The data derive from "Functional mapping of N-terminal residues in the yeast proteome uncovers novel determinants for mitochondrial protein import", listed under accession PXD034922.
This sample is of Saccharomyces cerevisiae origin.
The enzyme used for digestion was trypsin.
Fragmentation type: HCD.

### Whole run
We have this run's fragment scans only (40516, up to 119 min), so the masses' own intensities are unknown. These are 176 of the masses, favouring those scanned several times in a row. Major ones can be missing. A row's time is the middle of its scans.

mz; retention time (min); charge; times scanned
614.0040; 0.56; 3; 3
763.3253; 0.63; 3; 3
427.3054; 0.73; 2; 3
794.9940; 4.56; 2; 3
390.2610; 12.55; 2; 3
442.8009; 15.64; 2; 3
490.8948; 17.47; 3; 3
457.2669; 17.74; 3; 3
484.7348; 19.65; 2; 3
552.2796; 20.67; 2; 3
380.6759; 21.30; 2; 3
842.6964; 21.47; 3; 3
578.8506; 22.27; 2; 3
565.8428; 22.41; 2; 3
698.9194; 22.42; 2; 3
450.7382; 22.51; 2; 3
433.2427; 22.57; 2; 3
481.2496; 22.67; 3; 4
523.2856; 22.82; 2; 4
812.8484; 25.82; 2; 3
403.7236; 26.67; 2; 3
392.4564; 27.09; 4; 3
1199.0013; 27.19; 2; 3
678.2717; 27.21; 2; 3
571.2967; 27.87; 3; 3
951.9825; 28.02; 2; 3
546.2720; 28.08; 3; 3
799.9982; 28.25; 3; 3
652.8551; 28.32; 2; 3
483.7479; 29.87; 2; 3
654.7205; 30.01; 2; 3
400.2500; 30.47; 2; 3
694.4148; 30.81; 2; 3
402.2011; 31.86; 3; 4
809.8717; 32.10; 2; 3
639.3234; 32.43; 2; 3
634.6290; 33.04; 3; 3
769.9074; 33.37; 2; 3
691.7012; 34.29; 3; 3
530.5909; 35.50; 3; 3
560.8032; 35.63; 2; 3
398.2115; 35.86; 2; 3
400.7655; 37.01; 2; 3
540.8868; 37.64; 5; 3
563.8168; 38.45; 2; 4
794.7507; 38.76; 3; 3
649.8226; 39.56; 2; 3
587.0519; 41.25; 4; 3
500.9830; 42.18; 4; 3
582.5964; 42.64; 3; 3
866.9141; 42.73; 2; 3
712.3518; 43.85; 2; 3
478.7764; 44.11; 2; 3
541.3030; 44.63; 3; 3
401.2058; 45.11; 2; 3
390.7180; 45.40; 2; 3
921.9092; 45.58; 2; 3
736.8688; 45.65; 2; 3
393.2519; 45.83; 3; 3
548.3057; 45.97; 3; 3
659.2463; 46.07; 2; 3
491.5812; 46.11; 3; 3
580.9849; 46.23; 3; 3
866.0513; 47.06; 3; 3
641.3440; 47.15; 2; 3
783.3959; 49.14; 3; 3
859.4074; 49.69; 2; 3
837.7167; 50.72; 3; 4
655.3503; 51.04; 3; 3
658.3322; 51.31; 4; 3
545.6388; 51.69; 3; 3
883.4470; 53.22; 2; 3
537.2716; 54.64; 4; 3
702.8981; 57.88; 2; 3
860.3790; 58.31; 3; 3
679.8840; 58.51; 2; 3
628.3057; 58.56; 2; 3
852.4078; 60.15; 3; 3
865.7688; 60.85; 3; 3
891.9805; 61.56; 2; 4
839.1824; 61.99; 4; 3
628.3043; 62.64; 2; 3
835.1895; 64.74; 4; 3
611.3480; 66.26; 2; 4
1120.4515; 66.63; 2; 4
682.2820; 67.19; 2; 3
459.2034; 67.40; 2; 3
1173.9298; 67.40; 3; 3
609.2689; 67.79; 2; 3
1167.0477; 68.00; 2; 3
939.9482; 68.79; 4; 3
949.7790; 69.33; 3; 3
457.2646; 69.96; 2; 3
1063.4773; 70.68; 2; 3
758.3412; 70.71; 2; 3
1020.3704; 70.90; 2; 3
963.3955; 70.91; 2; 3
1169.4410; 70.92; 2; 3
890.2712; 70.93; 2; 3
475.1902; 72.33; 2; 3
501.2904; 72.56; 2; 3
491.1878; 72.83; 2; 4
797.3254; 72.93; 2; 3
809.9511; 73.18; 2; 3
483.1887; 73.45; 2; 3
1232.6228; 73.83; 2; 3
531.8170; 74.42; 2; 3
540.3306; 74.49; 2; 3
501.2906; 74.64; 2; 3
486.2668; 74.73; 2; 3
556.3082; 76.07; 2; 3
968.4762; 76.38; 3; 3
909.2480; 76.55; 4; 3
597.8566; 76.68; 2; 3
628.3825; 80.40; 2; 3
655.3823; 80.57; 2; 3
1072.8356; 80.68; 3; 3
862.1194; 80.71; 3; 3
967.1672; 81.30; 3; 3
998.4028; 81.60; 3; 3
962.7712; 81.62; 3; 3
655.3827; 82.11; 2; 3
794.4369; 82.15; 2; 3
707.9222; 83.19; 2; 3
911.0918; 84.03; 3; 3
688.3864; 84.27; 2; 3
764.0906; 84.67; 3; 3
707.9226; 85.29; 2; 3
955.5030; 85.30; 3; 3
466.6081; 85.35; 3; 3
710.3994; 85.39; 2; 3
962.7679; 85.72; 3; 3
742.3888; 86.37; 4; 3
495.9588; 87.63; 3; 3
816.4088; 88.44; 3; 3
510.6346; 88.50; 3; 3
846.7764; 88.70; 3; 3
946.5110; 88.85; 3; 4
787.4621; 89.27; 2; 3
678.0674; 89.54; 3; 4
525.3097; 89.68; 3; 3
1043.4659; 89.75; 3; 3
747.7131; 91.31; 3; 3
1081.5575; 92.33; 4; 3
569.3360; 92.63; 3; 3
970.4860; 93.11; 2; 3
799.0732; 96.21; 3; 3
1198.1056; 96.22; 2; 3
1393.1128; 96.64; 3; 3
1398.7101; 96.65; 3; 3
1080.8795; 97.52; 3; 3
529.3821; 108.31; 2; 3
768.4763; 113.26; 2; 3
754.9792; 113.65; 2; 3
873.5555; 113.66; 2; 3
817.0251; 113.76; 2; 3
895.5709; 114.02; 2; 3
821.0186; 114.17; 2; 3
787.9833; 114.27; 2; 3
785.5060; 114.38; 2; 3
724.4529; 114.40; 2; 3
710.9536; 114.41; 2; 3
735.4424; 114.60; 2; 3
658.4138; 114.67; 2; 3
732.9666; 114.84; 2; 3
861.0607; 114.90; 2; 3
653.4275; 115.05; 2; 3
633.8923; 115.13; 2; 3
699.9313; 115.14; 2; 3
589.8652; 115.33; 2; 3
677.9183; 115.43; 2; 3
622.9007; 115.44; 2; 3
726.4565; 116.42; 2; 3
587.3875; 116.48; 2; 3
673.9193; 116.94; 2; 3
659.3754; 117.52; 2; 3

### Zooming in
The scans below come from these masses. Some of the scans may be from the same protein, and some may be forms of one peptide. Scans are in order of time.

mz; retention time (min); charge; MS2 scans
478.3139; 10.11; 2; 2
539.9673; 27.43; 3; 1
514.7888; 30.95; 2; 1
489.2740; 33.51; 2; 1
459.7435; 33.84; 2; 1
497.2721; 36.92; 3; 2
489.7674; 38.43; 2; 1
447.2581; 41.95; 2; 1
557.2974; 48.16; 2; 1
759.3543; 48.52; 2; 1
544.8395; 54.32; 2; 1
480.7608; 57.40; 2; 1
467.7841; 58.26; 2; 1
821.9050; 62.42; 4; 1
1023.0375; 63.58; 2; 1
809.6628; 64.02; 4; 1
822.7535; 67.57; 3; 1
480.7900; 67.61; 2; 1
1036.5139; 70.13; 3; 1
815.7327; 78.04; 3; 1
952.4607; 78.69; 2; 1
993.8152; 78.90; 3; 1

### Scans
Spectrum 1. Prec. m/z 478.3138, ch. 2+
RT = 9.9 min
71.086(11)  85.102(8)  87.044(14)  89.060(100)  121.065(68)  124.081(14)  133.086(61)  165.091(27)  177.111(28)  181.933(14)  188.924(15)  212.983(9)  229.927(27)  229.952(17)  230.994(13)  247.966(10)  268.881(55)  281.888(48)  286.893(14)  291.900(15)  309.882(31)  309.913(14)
Likeliest peptide: no reliable match

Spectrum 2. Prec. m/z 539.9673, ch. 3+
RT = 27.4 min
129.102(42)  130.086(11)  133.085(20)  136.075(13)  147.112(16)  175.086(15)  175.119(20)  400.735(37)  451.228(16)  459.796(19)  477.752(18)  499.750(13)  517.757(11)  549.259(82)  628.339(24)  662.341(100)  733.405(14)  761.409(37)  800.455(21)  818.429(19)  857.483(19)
Likeliest peptide: RFNMIVGPGGSNIKK
Reliability: probable
Protein: Protein SCP160 (SCP160, P06105)
Interpreted peaks: 129.102 y1-H2O+; 130.086 y1-NH3+; 147.112 y1+; 400.735 y8++; 477.752 b9-H2O++; 549.259 b4+; 662.341 b5+; 761.409 b6+; 800.455 y8+; 818.429 b7+; 857.483 y9+

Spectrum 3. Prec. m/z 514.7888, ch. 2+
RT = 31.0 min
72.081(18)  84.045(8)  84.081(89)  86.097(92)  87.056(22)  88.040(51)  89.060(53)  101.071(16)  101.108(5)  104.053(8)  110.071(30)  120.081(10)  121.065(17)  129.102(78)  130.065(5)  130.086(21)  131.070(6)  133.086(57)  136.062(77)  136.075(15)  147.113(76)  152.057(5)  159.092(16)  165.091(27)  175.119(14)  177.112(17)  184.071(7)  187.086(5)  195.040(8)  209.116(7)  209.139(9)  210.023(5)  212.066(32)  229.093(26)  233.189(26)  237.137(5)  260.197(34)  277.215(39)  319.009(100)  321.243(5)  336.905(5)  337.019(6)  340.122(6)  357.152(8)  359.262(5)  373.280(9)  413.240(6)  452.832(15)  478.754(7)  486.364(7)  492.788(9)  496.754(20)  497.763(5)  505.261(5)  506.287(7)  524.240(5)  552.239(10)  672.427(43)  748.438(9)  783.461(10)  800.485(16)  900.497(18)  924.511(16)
Likeliest peptide: NNQGELLLK
Reliability: confident
Protein: Long-chain-fatty-acid--CoA ligase 3 (FAA3, P39002)
Interpreted peaks: 84.045 immonium E-H2O; 84.081 immonium K-NH3; 86.097 immonium L/I; 87.056 a1+; 101.071 immonium Q; 101.108 immonium K; 129.102 y1-H2O+; 130.086 y1-NH3+; 147.113 y1+; 212.066 b2-NH3+; 229.093 b2+; 260.197 y2+; 340.122 b3-NH3+; 357.152 b3+; 373.280 y3+; 413.240 internal-GELL; 486.364 y4+; 672.427 y6+; 783.461 y7-NH3+; 800.485 y7+

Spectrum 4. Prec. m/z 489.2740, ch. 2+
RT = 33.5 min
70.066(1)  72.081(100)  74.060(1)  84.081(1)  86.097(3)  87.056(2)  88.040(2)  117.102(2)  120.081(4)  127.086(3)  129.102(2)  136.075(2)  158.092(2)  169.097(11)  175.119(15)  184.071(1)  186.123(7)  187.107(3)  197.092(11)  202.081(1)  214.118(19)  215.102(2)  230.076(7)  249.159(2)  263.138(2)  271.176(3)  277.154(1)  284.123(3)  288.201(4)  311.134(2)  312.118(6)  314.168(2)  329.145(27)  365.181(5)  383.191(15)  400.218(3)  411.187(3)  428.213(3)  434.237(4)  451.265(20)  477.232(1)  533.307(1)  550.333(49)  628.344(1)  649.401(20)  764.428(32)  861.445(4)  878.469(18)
Likeliest peptide: VNDVVYIR
Reliability: confident
Protein: Protein SCP160 (SCP160, P06105)
Interpreted peaks: 72.081 immonium V; 86.097 immonium L/I; 87.056 immonium N; 88.040 immonium D; 136.075 immonium Y; 158.092 y1-NH3+; 175.119 y1+; 186.123 a2+; 187.107 internal-DV-CO; 197.092 b2-NH3+; 202.081 internal-ND-CO; 214.118 b2+; 215.102 internal-DV; 230.076 internal-ND; 249.159 internal-YI-CO; 263.138 internal-VY; 271.176 y2-NH3+; 277.154 internal-YI; 288.201 y2+; 311.134 b3-H2O+; 312.118 b3-NH3+; 314.168 internal-DVV; 329.145 b3+; 400.218 a4+; 411.187 b4-NH3+; 428.213 b4+; 434.237 y3-NH3+; 451.265 y3+; 477.232 internal-DVVY; 533.307 y4-NH3+; 550.333 y4+; 649.401 y5+; 764.428 y6+; 861.445 y7-NH3+; 878.469 y7+

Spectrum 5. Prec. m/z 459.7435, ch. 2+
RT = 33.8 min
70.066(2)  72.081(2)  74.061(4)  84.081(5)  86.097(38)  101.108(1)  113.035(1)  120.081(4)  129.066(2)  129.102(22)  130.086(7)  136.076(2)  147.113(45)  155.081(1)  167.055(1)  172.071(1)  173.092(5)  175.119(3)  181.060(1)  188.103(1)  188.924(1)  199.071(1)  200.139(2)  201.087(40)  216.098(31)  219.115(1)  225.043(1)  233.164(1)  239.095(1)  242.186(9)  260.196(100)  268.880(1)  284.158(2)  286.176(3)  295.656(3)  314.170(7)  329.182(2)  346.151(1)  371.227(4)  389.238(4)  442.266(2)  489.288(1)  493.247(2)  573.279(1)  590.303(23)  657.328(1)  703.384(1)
Likeliest peptide: TNIPGFNR
Reliability: confident
Protein: RNA-binding protein SGN1 (SGN1, P40561)
Interpreted peaks: 70.066 immonium P; 74.061 a1+; 86.097 immonium L/I; 120.081 immonium F; 175.119 y1+; 188.103 a2+; 199.071 b2-NH3+; 216.098 b2+; 295.656 y5++; 329.182 b3+; 493.247 y4+; 573.279 y5-NH3+; 590.303 y5+; 703.384 y6+

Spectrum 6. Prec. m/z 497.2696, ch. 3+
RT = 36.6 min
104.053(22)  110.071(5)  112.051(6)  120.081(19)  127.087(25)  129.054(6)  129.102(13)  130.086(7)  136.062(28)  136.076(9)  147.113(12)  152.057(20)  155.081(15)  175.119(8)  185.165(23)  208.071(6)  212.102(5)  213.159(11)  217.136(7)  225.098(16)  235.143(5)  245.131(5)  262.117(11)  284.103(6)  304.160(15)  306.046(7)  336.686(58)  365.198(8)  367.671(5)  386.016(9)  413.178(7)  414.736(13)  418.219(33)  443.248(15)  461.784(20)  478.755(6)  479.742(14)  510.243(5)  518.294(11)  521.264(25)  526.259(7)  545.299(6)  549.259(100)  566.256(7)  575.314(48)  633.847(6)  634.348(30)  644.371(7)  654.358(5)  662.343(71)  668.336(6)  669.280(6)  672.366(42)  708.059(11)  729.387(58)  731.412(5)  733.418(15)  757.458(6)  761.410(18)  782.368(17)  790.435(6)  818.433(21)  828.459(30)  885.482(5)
Compared with scan 2, this peptide measures about 128.09 Da lighter. The peaks in common include that scan's b4+, b5+, b6+, b7+ and y1+. Moved by the same mass, divided by the ion's charge: scan 2's y8+ to 672.366 (y7+ here), y8++ to 336.686 (y7++ here), y9+ to 729.387 (y8+ here).
Likeliest peptide: RFNMIVGPGGSNIK
Reliability: confident
Protein: Protein SCP160 (SCP160, P06105)
Interpreted peaks: 104.053 immonium M; 120.081 immonium F; 127.087 internal-GP-CO; 129.102 y1-H2O+; 130.086 y1-NH3+; 147.113 y1+; 155.081 internal-GP; 185.165 internal-IV-CO; 212.102 internal-GPG; 213.159 internal-IV; 217.136 internal-MI-CO; 245.131 internal-MI; 262.117 internal-FN; 336.686 y7++; 365.198 y8++; 413.178 internal-PGGSN; 414.736 y9++; 418.219 b3+; 518.294 y5+; 521.264 a4+; 526.259 internal-PGGSNI; 549.259 b4+; 575.314 y6+; 634.348 a5+; 654.358 y7-H2O+; 662.343 b5+; 672.366 y7+; 729.387 y8+; 733.418 a6+; 761.410 b6+; 790.435 a7+; 818.433 b7+; 828.459 y9+

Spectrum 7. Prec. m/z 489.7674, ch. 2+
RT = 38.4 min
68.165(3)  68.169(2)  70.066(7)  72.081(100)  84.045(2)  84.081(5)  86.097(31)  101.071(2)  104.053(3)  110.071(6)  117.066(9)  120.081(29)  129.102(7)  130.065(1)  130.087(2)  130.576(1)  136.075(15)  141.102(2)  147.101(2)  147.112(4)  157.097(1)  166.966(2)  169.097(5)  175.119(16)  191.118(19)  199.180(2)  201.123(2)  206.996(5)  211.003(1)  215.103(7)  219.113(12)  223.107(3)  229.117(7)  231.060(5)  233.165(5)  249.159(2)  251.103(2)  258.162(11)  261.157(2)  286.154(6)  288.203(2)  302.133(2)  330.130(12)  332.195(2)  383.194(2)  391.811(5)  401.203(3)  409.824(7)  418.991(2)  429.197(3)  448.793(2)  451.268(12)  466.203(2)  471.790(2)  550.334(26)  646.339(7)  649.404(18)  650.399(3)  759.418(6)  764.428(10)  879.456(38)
Relative to scan 4, this peptide measures about 0.99 Da heavier. Recurring here: scan 4's y1+, y2+, y3+, y4+, y5+ and y6+. Shifted by that mass: scan 4's b2+ to 215.103, b3+ to 330.130, b4+ to 429.197, y7+ to 879.456.
Likeliest peptide: VN[Deamidated]DVVYIR
Reliability: confident
Protein: Protein SCP160 (SCP160, P06105)
Interpreted peaks: 72.081 immonium V; 86.097 immonium L/I; 136.075 immonium Y; 175.119 y1+; 215.103 b2+; 231.060 internal-N[Deamidated]D; 288.203 y2+; 302.133 a3+; 330.130 b3+; 401.203 a4+; 429.197 b4+; 451.268 y3+; 550.334 y4+; 649.404 y5+; 764.428 y6+; 879.456 y7+

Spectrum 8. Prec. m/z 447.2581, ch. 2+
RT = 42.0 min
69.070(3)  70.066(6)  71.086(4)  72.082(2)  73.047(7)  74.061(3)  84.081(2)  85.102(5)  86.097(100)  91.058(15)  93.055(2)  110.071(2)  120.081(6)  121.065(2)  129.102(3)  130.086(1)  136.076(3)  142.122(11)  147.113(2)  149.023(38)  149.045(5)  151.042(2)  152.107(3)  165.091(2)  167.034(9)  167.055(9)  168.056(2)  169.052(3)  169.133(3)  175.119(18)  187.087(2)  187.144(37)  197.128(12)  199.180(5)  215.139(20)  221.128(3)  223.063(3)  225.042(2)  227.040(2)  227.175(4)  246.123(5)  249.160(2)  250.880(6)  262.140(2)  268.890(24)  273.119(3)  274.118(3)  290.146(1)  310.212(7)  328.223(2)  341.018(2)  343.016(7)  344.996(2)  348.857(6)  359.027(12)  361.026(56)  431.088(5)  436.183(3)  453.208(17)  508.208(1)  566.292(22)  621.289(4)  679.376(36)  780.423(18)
Likeliest peptide: ITLLYDR
Reliability: confident
Protein: RNA-binding protein SGN1 (SGN1, P40561)
Interpreted peaks: 74.061 immonium T; 86.097 immonium L/I; 136.076 immonium Y; 175.119 y1+; 187.144 a2+; 197.128 b2-H2O+; 199.180 internal-LL-CO; 215.139 b2+; 227.175 internal-LL; 273.119 y2-NH3+; 290.146 y2+; 310.212 b3-H2O+; 328.223 b3+; 436.183 y3-NH3+; 453.208 y3+; 566.292 y4+; 679.376 y5+; 780.423 y6+

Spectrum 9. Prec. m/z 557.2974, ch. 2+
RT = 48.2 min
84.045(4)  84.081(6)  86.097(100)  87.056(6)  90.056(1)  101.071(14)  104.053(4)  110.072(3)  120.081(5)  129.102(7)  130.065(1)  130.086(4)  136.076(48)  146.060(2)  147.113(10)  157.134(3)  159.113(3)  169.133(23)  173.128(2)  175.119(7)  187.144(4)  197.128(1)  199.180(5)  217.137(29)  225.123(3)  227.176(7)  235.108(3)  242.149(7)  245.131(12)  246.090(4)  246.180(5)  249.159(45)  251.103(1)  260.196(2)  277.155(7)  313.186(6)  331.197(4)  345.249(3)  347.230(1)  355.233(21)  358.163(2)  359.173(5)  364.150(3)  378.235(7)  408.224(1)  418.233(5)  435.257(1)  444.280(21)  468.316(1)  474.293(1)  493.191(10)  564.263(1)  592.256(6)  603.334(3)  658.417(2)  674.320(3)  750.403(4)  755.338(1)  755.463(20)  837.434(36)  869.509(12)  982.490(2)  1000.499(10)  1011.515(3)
Likeliest peptide: IYSFEEVVK
Reliability: confident
Protein: Long-chain-fatty-acid--CoA ligase 3 (FAA3, P39002)
Interpreted peaks: 84.045 immonium E-H2O; 84.081 immonium K-NH3; 86.097 immonium L/I; 120.081 immonium F; 129.102 y1-H2O+; 130.086 y1-NH3+; 136.076 immonium Y; 147.113 y1+; 235.108 internal-SF; 246.180 y2+; 249.159 a2+; 251.103 internal-YS; 277.155 b2+; 345.249 y3+; 358.163 internal-EEV; 364.150 internal-SFE; 474.293 y4+; 493.191 internal-SFEE; 603.334 y5+; 750.403 y6+; 837.434 y7+; 982.490 y8-H2O+; 1000.499 y8+

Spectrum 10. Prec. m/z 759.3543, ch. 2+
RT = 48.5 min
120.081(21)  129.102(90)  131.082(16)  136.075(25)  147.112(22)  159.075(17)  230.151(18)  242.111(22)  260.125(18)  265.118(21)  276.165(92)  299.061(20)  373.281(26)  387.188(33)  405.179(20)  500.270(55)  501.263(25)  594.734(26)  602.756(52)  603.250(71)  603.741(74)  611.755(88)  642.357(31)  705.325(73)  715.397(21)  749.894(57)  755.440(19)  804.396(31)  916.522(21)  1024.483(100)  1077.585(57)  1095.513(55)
Likeliest peptide: SATYAGYVWGADTR
Reliability: confident
Protein: Protein SCP160 (SCP160, P06105)
Interpreted peaks: 131.082 a2+; 136.075 immonium Y; 159.075 b2+; 242.111 b3-H2O+; 260.125 b3+; 276.165 y2+; 405.179 b4-H2O+; 705.325 y6+; 804.396 y7+; 1024.483 y9+; 1095.513 y10+

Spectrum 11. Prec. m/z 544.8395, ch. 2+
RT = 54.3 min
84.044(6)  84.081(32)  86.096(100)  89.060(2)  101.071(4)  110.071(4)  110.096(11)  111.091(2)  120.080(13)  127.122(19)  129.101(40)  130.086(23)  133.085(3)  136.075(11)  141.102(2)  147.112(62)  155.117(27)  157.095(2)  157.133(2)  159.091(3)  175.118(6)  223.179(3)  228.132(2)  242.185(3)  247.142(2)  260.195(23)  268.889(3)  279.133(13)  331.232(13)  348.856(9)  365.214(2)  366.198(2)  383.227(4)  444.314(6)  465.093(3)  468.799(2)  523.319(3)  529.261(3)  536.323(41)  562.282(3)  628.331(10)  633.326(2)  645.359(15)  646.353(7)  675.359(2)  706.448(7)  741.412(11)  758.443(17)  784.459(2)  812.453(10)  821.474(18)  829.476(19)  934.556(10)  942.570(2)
Likeliest peptide: [Delta:H(2)C(2)]-KLDYVLALK
Reliability: probable
Protein: Small ribosomal subunit protein uS4A (RPS9A, O13516) (or a close relative)
Interpreted peaks: 84.081 immonium K-NH3; 86.096 immonium L/I; 127.122 a1+; 129.101 y1-H2O+; 130.086 y1-NH3+; 136.075 immonium Y; 147.112 y1+; 155.117 b1+; 242.185 y2-H2O+; 260.195 y2+; 331.232 y3+; 365.214 b3-H2O+; 366.198 b3-NH3+; 383.227 b3+; 444.314 y4+; 529.261 b4-NH3+; 536.323 precursor-NH3++; 628.331 b5-NH3+; 645.359 b5+; 706.448 y6+; 741.412 b6-NH3+; 758.443 b6+; 812.453 b7-NH3+; 821.474 y7+; 829.476 b7+; 934.556 y8+; 942.570 b8+

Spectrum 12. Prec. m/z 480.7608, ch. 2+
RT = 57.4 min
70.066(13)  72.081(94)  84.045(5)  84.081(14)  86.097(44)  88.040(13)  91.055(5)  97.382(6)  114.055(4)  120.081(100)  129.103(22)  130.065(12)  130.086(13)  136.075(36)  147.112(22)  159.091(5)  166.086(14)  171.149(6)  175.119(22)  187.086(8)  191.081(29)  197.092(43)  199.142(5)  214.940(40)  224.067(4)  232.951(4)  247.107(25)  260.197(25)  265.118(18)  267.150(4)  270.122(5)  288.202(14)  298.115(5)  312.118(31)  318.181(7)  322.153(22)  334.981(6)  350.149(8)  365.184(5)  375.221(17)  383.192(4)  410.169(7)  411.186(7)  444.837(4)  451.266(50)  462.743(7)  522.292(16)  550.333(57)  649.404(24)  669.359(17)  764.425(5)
Compared with scan 4, the neutral mass is about 17.03 Da lighter. The peaks in common include that scan's y1+, y2+, y3+, y4+, y5+ and y6+. Moved by the same mass: scan 4's b2+ to 197.092, b3+ to 312.118, b4+ to 411.186.
Likeliest peptide: VN[Ammonia-loss]DVVYIR
Reliability: likely
Protein: Protein SCP160 (SCP160, P06105), if the peptide is right
Interpreted peaks: 72.081 immonium V; 86.097 immonium L/I; 88.040 immonium D; 136.075 immonium Y; 171.149 internal-VV-CO; 175.119 y1+; 197.092 b2+; 199.142 internal-VV; 288.202 y2+; 312.118 b3+; 383.192 a4+; 411.186 b4+; 451.266 y3+; 550.333 y4+; 649.404 y5+; 764.425 y6+

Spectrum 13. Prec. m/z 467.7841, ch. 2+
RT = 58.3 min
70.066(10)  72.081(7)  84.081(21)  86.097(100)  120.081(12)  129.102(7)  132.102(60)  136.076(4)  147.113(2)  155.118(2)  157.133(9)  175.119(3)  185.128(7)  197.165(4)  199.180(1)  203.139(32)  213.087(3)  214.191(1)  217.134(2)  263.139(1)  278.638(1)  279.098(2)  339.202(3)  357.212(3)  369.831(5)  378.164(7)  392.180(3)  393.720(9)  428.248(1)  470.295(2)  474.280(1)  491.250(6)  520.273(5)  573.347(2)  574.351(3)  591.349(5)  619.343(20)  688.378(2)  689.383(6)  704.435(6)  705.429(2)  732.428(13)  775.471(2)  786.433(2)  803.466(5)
Likeliest peptide: KLDYVLAL
Reliability: confident
Protein: Small ribosomal subunit protein uS4A (RPS9A, O13516) (or a close relative)
Interpreted peaks: 72.081 immonium V; 84.081 immonium K-NH3; 86.097 immonium L/I; 132.102 y1+; 136.076 immonium Y; 185.128 y2-H2O+; 203.139 y2+; 214.191 a2+; 263.139 internal-YV; 279.098 internal-DY; 339.202 b3-H2O+; 357.212 b3+; 378.164 internal-DYV; 392.180 internal-LDY; 393.720 b7-NH3++; 491.250 internal-LDYV; 520.273 b4+; 591.349 a5+; 619.343 b5+; 704.435 a6+; 732.428 b6+; 775.471 a7+; 786.433 b7-NH3+; 803.466 b7+

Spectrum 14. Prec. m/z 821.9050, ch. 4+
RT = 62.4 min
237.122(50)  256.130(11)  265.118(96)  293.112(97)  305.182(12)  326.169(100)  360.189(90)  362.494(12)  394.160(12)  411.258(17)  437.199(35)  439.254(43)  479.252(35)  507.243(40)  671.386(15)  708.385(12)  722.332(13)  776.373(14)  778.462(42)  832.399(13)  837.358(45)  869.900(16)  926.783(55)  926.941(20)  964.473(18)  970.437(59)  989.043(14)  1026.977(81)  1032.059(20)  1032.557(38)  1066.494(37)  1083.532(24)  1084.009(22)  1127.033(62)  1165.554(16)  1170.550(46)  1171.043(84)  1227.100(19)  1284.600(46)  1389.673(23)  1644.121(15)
Likeliest peptide: LTYEPIDLSSILSDGEEKEVTKDTSNDSAK
Reliability: confident
Protein: Protein SCP160 (SCP160, P06105)
Interpreted peaks: 237.122 internal-TY-CO; 265.118 internal-TY; 293.112 internal-YE; 305.182 y3+; 326.169 internal-PID; 360.189 b3-H2O+; 394.160 internal-TYE; 439.254 internal-PIDL; 507.243 b4+; 722.332 y7+; 776.373 y14++; 832.399 b7+; 837.358 y8+; 926.783 y26+++; 970.437 y18++; 1026.977 y19++; 1066.494 y10+; 1083.532 y20++; 1127.033 y21++; 1165.554 y11+; 1170.550 y22++; 1171.043 y22++ M+1; 1227.100 y23++; 1284.600 y24++; 1389.673 y26++

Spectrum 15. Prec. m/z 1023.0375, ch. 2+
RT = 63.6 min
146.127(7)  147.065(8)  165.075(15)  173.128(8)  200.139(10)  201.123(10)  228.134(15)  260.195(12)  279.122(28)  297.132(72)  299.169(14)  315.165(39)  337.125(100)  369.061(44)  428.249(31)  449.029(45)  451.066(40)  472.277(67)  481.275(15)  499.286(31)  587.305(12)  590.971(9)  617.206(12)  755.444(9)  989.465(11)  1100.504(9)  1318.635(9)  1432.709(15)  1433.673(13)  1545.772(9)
Likeliest peptide: unidentified

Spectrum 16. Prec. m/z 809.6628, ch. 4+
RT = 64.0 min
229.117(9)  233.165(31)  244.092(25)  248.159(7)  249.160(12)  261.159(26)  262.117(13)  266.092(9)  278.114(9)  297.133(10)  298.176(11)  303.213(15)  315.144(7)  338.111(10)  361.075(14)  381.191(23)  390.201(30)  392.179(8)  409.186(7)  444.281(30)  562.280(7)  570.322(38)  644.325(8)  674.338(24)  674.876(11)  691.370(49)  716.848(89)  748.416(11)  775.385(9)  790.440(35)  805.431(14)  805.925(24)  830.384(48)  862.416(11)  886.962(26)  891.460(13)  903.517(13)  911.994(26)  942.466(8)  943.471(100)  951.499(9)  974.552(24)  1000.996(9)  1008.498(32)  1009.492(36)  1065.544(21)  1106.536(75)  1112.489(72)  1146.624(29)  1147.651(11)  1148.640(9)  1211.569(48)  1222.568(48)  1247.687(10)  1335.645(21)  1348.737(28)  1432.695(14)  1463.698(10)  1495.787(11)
Likeliest peptide: KISEGEADLYLDQYNFTTTAAIVSSVDRK with an M+1 precursor
Reliability: confident
Protein: LSM1-LSM7 complex subunit LSM1 (LSM1, P47017)
Interpreted peaks: 303.213 y2+; 392.179 internal-DLY; 644.325 b6+; 674.338 y6-NH3+; 674.876 y13++; 691.370 y6+; 748.416 y14++; 790.440 y7+; 805.431 y15++; 805.925 y15++ M+1; 830.384 b8+; 886.962 y16++; 903.517 y8+; 942.466 y17-NH3++; 943.471 b9+; 974.552 y9+; 1008.498 y18++; 1106.536 b10+; 1247.687 y12+; 1348.737 y13+; 1495.787 y14+

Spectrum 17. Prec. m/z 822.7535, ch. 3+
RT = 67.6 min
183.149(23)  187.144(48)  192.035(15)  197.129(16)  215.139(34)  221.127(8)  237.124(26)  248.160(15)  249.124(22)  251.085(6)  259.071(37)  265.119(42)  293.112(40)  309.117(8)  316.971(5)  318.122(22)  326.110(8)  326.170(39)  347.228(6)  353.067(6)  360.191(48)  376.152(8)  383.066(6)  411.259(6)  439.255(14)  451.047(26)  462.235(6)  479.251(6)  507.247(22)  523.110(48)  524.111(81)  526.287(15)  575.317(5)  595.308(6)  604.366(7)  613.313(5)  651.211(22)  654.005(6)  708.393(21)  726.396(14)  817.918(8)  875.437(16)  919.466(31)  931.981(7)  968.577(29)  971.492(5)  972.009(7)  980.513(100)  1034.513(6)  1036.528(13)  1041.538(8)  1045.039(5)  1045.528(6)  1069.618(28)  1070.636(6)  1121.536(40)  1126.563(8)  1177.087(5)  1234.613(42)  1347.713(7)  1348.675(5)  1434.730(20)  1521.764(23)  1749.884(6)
Compared with scan 14, this peptide measures about 818.35 Da lighter. Recurring here: scan 14's b4+. Moved by the same mass, divided by the ion's charge: scan 14's y23++ to 817.918 (y15++ here), y24++ to 875.437 (y16++ here), y26++ to 980.513 (y18++ here).
Likeliest peptide: LTYEPIDLSSILSDGEEKEVTK
Reliability: confident
Protein: Protein SCP160 (SCP160, P06105)
Interpreted peaks: 187.144 a2+; 197.129 b2-H2O+; 215.139 b2+; 237.124 internal-TY-CO; 248.160 y2+; 265.119 internal-TY; 293.112 internal-YE; 326.170 internal-PID; 347.228 y3+; 360.191 b3-H2O+; 439.255 internal-PIDL; 479.251 a4+; 507.247 b4+; 526.287 internal-PIDLS; 604.366 y5+; 817.918 y15++; 875.437 y16++; 919.466 y8+; 931.981 y17++; 971.492 y18-H2O++; 972.009 y18-NH3++; 980.513 y18++; 1034.513 y9+; 1036.528 y19-NH3++; 1045.039 y19++; 1121.536 y10+; 1126.563 y20++; 1177.087 y21++; 1234.613 y11+; 1347.713 y12+; 1434.730 y13+; 1521.764 y14+; 1749.884 y16+

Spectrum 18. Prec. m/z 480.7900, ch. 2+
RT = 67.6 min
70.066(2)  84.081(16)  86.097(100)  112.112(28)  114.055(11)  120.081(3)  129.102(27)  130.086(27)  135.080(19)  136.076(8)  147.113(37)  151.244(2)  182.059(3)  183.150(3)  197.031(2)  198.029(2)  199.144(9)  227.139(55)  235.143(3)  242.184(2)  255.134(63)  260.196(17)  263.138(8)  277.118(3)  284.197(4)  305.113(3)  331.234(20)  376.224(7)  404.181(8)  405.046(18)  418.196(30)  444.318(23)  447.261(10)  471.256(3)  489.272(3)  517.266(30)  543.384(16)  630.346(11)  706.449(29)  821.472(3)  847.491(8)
Compared with scan 11, the neutral mass is about 128.10 Da lighter. The peaks in common include scan 11's y1+, y2+, y3+, y4+, y6+ and y7+. Moved by the same mass: scan 11's b3+ to 255.134 (b2+ here), b5+ to 517.266 (b4+ here), b6+ to 630.346 (b5+ here).
Likeliest peptide: [Delta:H(2)C(2)]-LDYVLALK
Reliability: probable
Protein: Small ribosomal subunit protein uS4A (RPS9A, O13516) (or a close relative)
Interpreted peaks: 84.081 immonium K-NH3; 86.097 immonium L/I; 112.112 a1+; 129.102 y1-H2O+; 130.086 y1-NH3+; 136.076 immonium Y; 147.113 y1+; 227.139 a2+; 235.143 internal-YV-CO; 242.184 y2-H2O+; 255.134 b2+; 260.196 y2+; 263.138 internal-YV; 284.197 internal-VLA; 331.234 y3+; 376.224 internal-YVL; 418.196 b3+; 444.318 y4+; 447.261 internal-YVLA; 489.272 a4+; 517.266 b4+; 543.384 y5+; 630.346 b5+; 706.449 y6+; 821.472 y7+

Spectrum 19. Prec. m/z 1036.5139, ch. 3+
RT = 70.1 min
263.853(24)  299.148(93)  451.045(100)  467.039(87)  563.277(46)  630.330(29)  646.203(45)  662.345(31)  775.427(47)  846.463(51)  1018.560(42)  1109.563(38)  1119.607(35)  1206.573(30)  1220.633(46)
Likeliest peptide: KISEGEADLYLDQYNFTTTAAIVSSVDR with an M+1 precursor
Reliability: probable
Protein: LSM1-LSM7 complex subunit LSM1 (LSM1, P47017)
Interpreted peaks: 563.277 y5+; 662.345 y6+; 775.427 y7+; 846.463 y8+; 1018.560 y10+; 1119.607 y11+; 1220.633 y12+

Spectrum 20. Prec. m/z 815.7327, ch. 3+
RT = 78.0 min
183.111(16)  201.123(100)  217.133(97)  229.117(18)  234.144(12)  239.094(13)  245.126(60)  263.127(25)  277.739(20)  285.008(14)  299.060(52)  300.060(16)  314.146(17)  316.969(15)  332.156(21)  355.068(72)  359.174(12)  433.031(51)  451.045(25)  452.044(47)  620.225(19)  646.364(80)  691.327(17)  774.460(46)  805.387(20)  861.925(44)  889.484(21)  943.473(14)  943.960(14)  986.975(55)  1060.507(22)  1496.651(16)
Likeliest peptide: EVPFSYLIDETMMDKPLNFR
Reliability: confident
Protein: Mediator of RNA polymerase II transcription subunit 18 (SRB5, P32585)
Interpreted peaks: 201.123 a2+; 217.133 internal-PF-CO; 229.117 b2+; 245.126 internal-PF; 314.146 internal-PFS-H2O; 332.156 internal-PFS; 646.364 y5+; 691.327 y11++; 774.460 y6+; 805.387 y13++; 861.925 y14++; 889.484 y7+; 986.975 y16++; 1060.507 y17++

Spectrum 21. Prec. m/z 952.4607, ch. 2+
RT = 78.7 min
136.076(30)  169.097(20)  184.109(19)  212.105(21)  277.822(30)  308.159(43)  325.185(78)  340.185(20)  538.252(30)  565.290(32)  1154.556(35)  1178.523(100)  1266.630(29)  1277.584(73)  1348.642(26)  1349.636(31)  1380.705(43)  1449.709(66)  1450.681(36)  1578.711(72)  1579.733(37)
Likeliest peptide: NPIETAVSFTYDGWFR with an M+1 precursor
Reliability: probable
Protein: Long-chain-fatty-acid--CoA ligase 3 (FAA3, P39002)
Interpreted peaks: 136.076 immonium Y; 184.109 a2+; 212.105 b2+; 308.159 b3-NH3+; 325.185 b3+; 340.185 internal-PIE; 538.252 b5-NH3+; 565.290 y4+; 1178.523 y9+; 1277.584 y10+; 1348.642 y11+; 1349.636 y11+ M+1; 1578.711 y13+

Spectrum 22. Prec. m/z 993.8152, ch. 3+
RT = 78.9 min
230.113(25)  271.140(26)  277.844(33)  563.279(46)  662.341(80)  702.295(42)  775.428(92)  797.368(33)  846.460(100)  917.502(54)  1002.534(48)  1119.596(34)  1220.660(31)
Likeliest peptide: ISEGEADLYLDQYNFTTTAAIVSSVDR with an M+1 precursor
Reliability: probable
Protein: LSM1-LSM7 complex subunit LSM1 (LSM1, P47017)
Interpreted peaks: 230.113 y4-NH3++; 563.279 y5+; 662.341 y6+; 702.295 b7+; 775.428 y7+; 797.368 b8-H2O+; 846.460 y8+; 917.502 y9+; 1119.596 y11+; 1220.660 y12+

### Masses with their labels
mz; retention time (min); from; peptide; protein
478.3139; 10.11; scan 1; no label; -
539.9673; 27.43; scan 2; RFNMIVGPGGSNIKK; SCP160
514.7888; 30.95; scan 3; NNQGELLLK; FAA3
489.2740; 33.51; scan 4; VNDVVYIR; SCP160
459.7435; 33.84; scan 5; TNIPGFNR; SGN1
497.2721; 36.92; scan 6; RFNMIVGPGGSNIK; SCP160
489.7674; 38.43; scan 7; VN[Deamidated]DVVYIR; SCP160
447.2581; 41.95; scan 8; ITLLYDR; SGN1
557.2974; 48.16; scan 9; IYSFEEVVK; FAA3
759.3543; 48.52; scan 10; SATYAGYVWGADTR; SCP160
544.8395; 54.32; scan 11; [Delta:H(2)C(2)]-KLDYVLALK; RPS9A (or a close relative)
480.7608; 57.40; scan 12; VN[Ammonia-loss]DVVYIR (uncertain); SCP160, if the peptide is right
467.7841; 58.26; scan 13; KLDYVLAL; RPS9A (or a close relative)
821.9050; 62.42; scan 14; LTYEPIDLSSILSDGEEKEVTKDTSNDSAK; SCP160
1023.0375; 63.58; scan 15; no label; -
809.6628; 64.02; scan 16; KISEGEADLYLDQYNFTTTAAIVSSVDRK with an M+1 precursor; LSM1
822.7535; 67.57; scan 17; LTYEPIDLSSILSDGEEKEVTK; SCP160
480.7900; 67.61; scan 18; [Delta:H(2)C(2)]-LDYVLALK; RPS9A (or a close relative)
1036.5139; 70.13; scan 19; KISEGEADLYLDQYNFTTTAAIVSSVDR with an M+1 precursor; LSM1
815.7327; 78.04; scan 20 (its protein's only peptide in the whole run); EVPFSYLIDETMMDKPLNFR; SRB5 (rests on one peptide)
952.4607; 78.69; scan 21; NPIETAVSFTYDGWFR with an M+1 precursor; FAA3
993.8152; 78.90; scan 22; ISEGEADLYLDQYNFTTTAAIVSSVDR with an M+1 precursor; LSM1

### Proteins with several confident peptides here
- Scans 2, 4, 6, 7, 10, 14 and 17: 6 peptides of Protein SCP160 (SCP160, P06105). These scans cover residues 1100-1129, 1150-1178 and 1196-1203 of its 1222 residues. Scan 12 may belong here too.
- Scans 3, 9 and 21: 3 peptides of Long-chain-fatty-acid--CoA ligase 3 (FAA3, P39002). These scans cover residues 237-245, 497-505 and 516-531 of its 694 residues.
- Scans 5 and 8: 2 peptides of RNA-binding protein SGN1 (SGN1, P40561). These scans cover residues 93-99 and 141-148 of its 250 residues.
- Scans 11, 13 and 18: 3 peptides of Small ribosomal subunit protein uS4A (RPS9A, O13516). These scans cover residues 92-100 of its 197 residues. Each could also come from a close relative.
- Scans 16, 19 and 22: 3 peptides of LSM1-LSM7 complex subunit LSM1 (LSM1, P47017). These scans cover residues 25-53 of its 172 residues.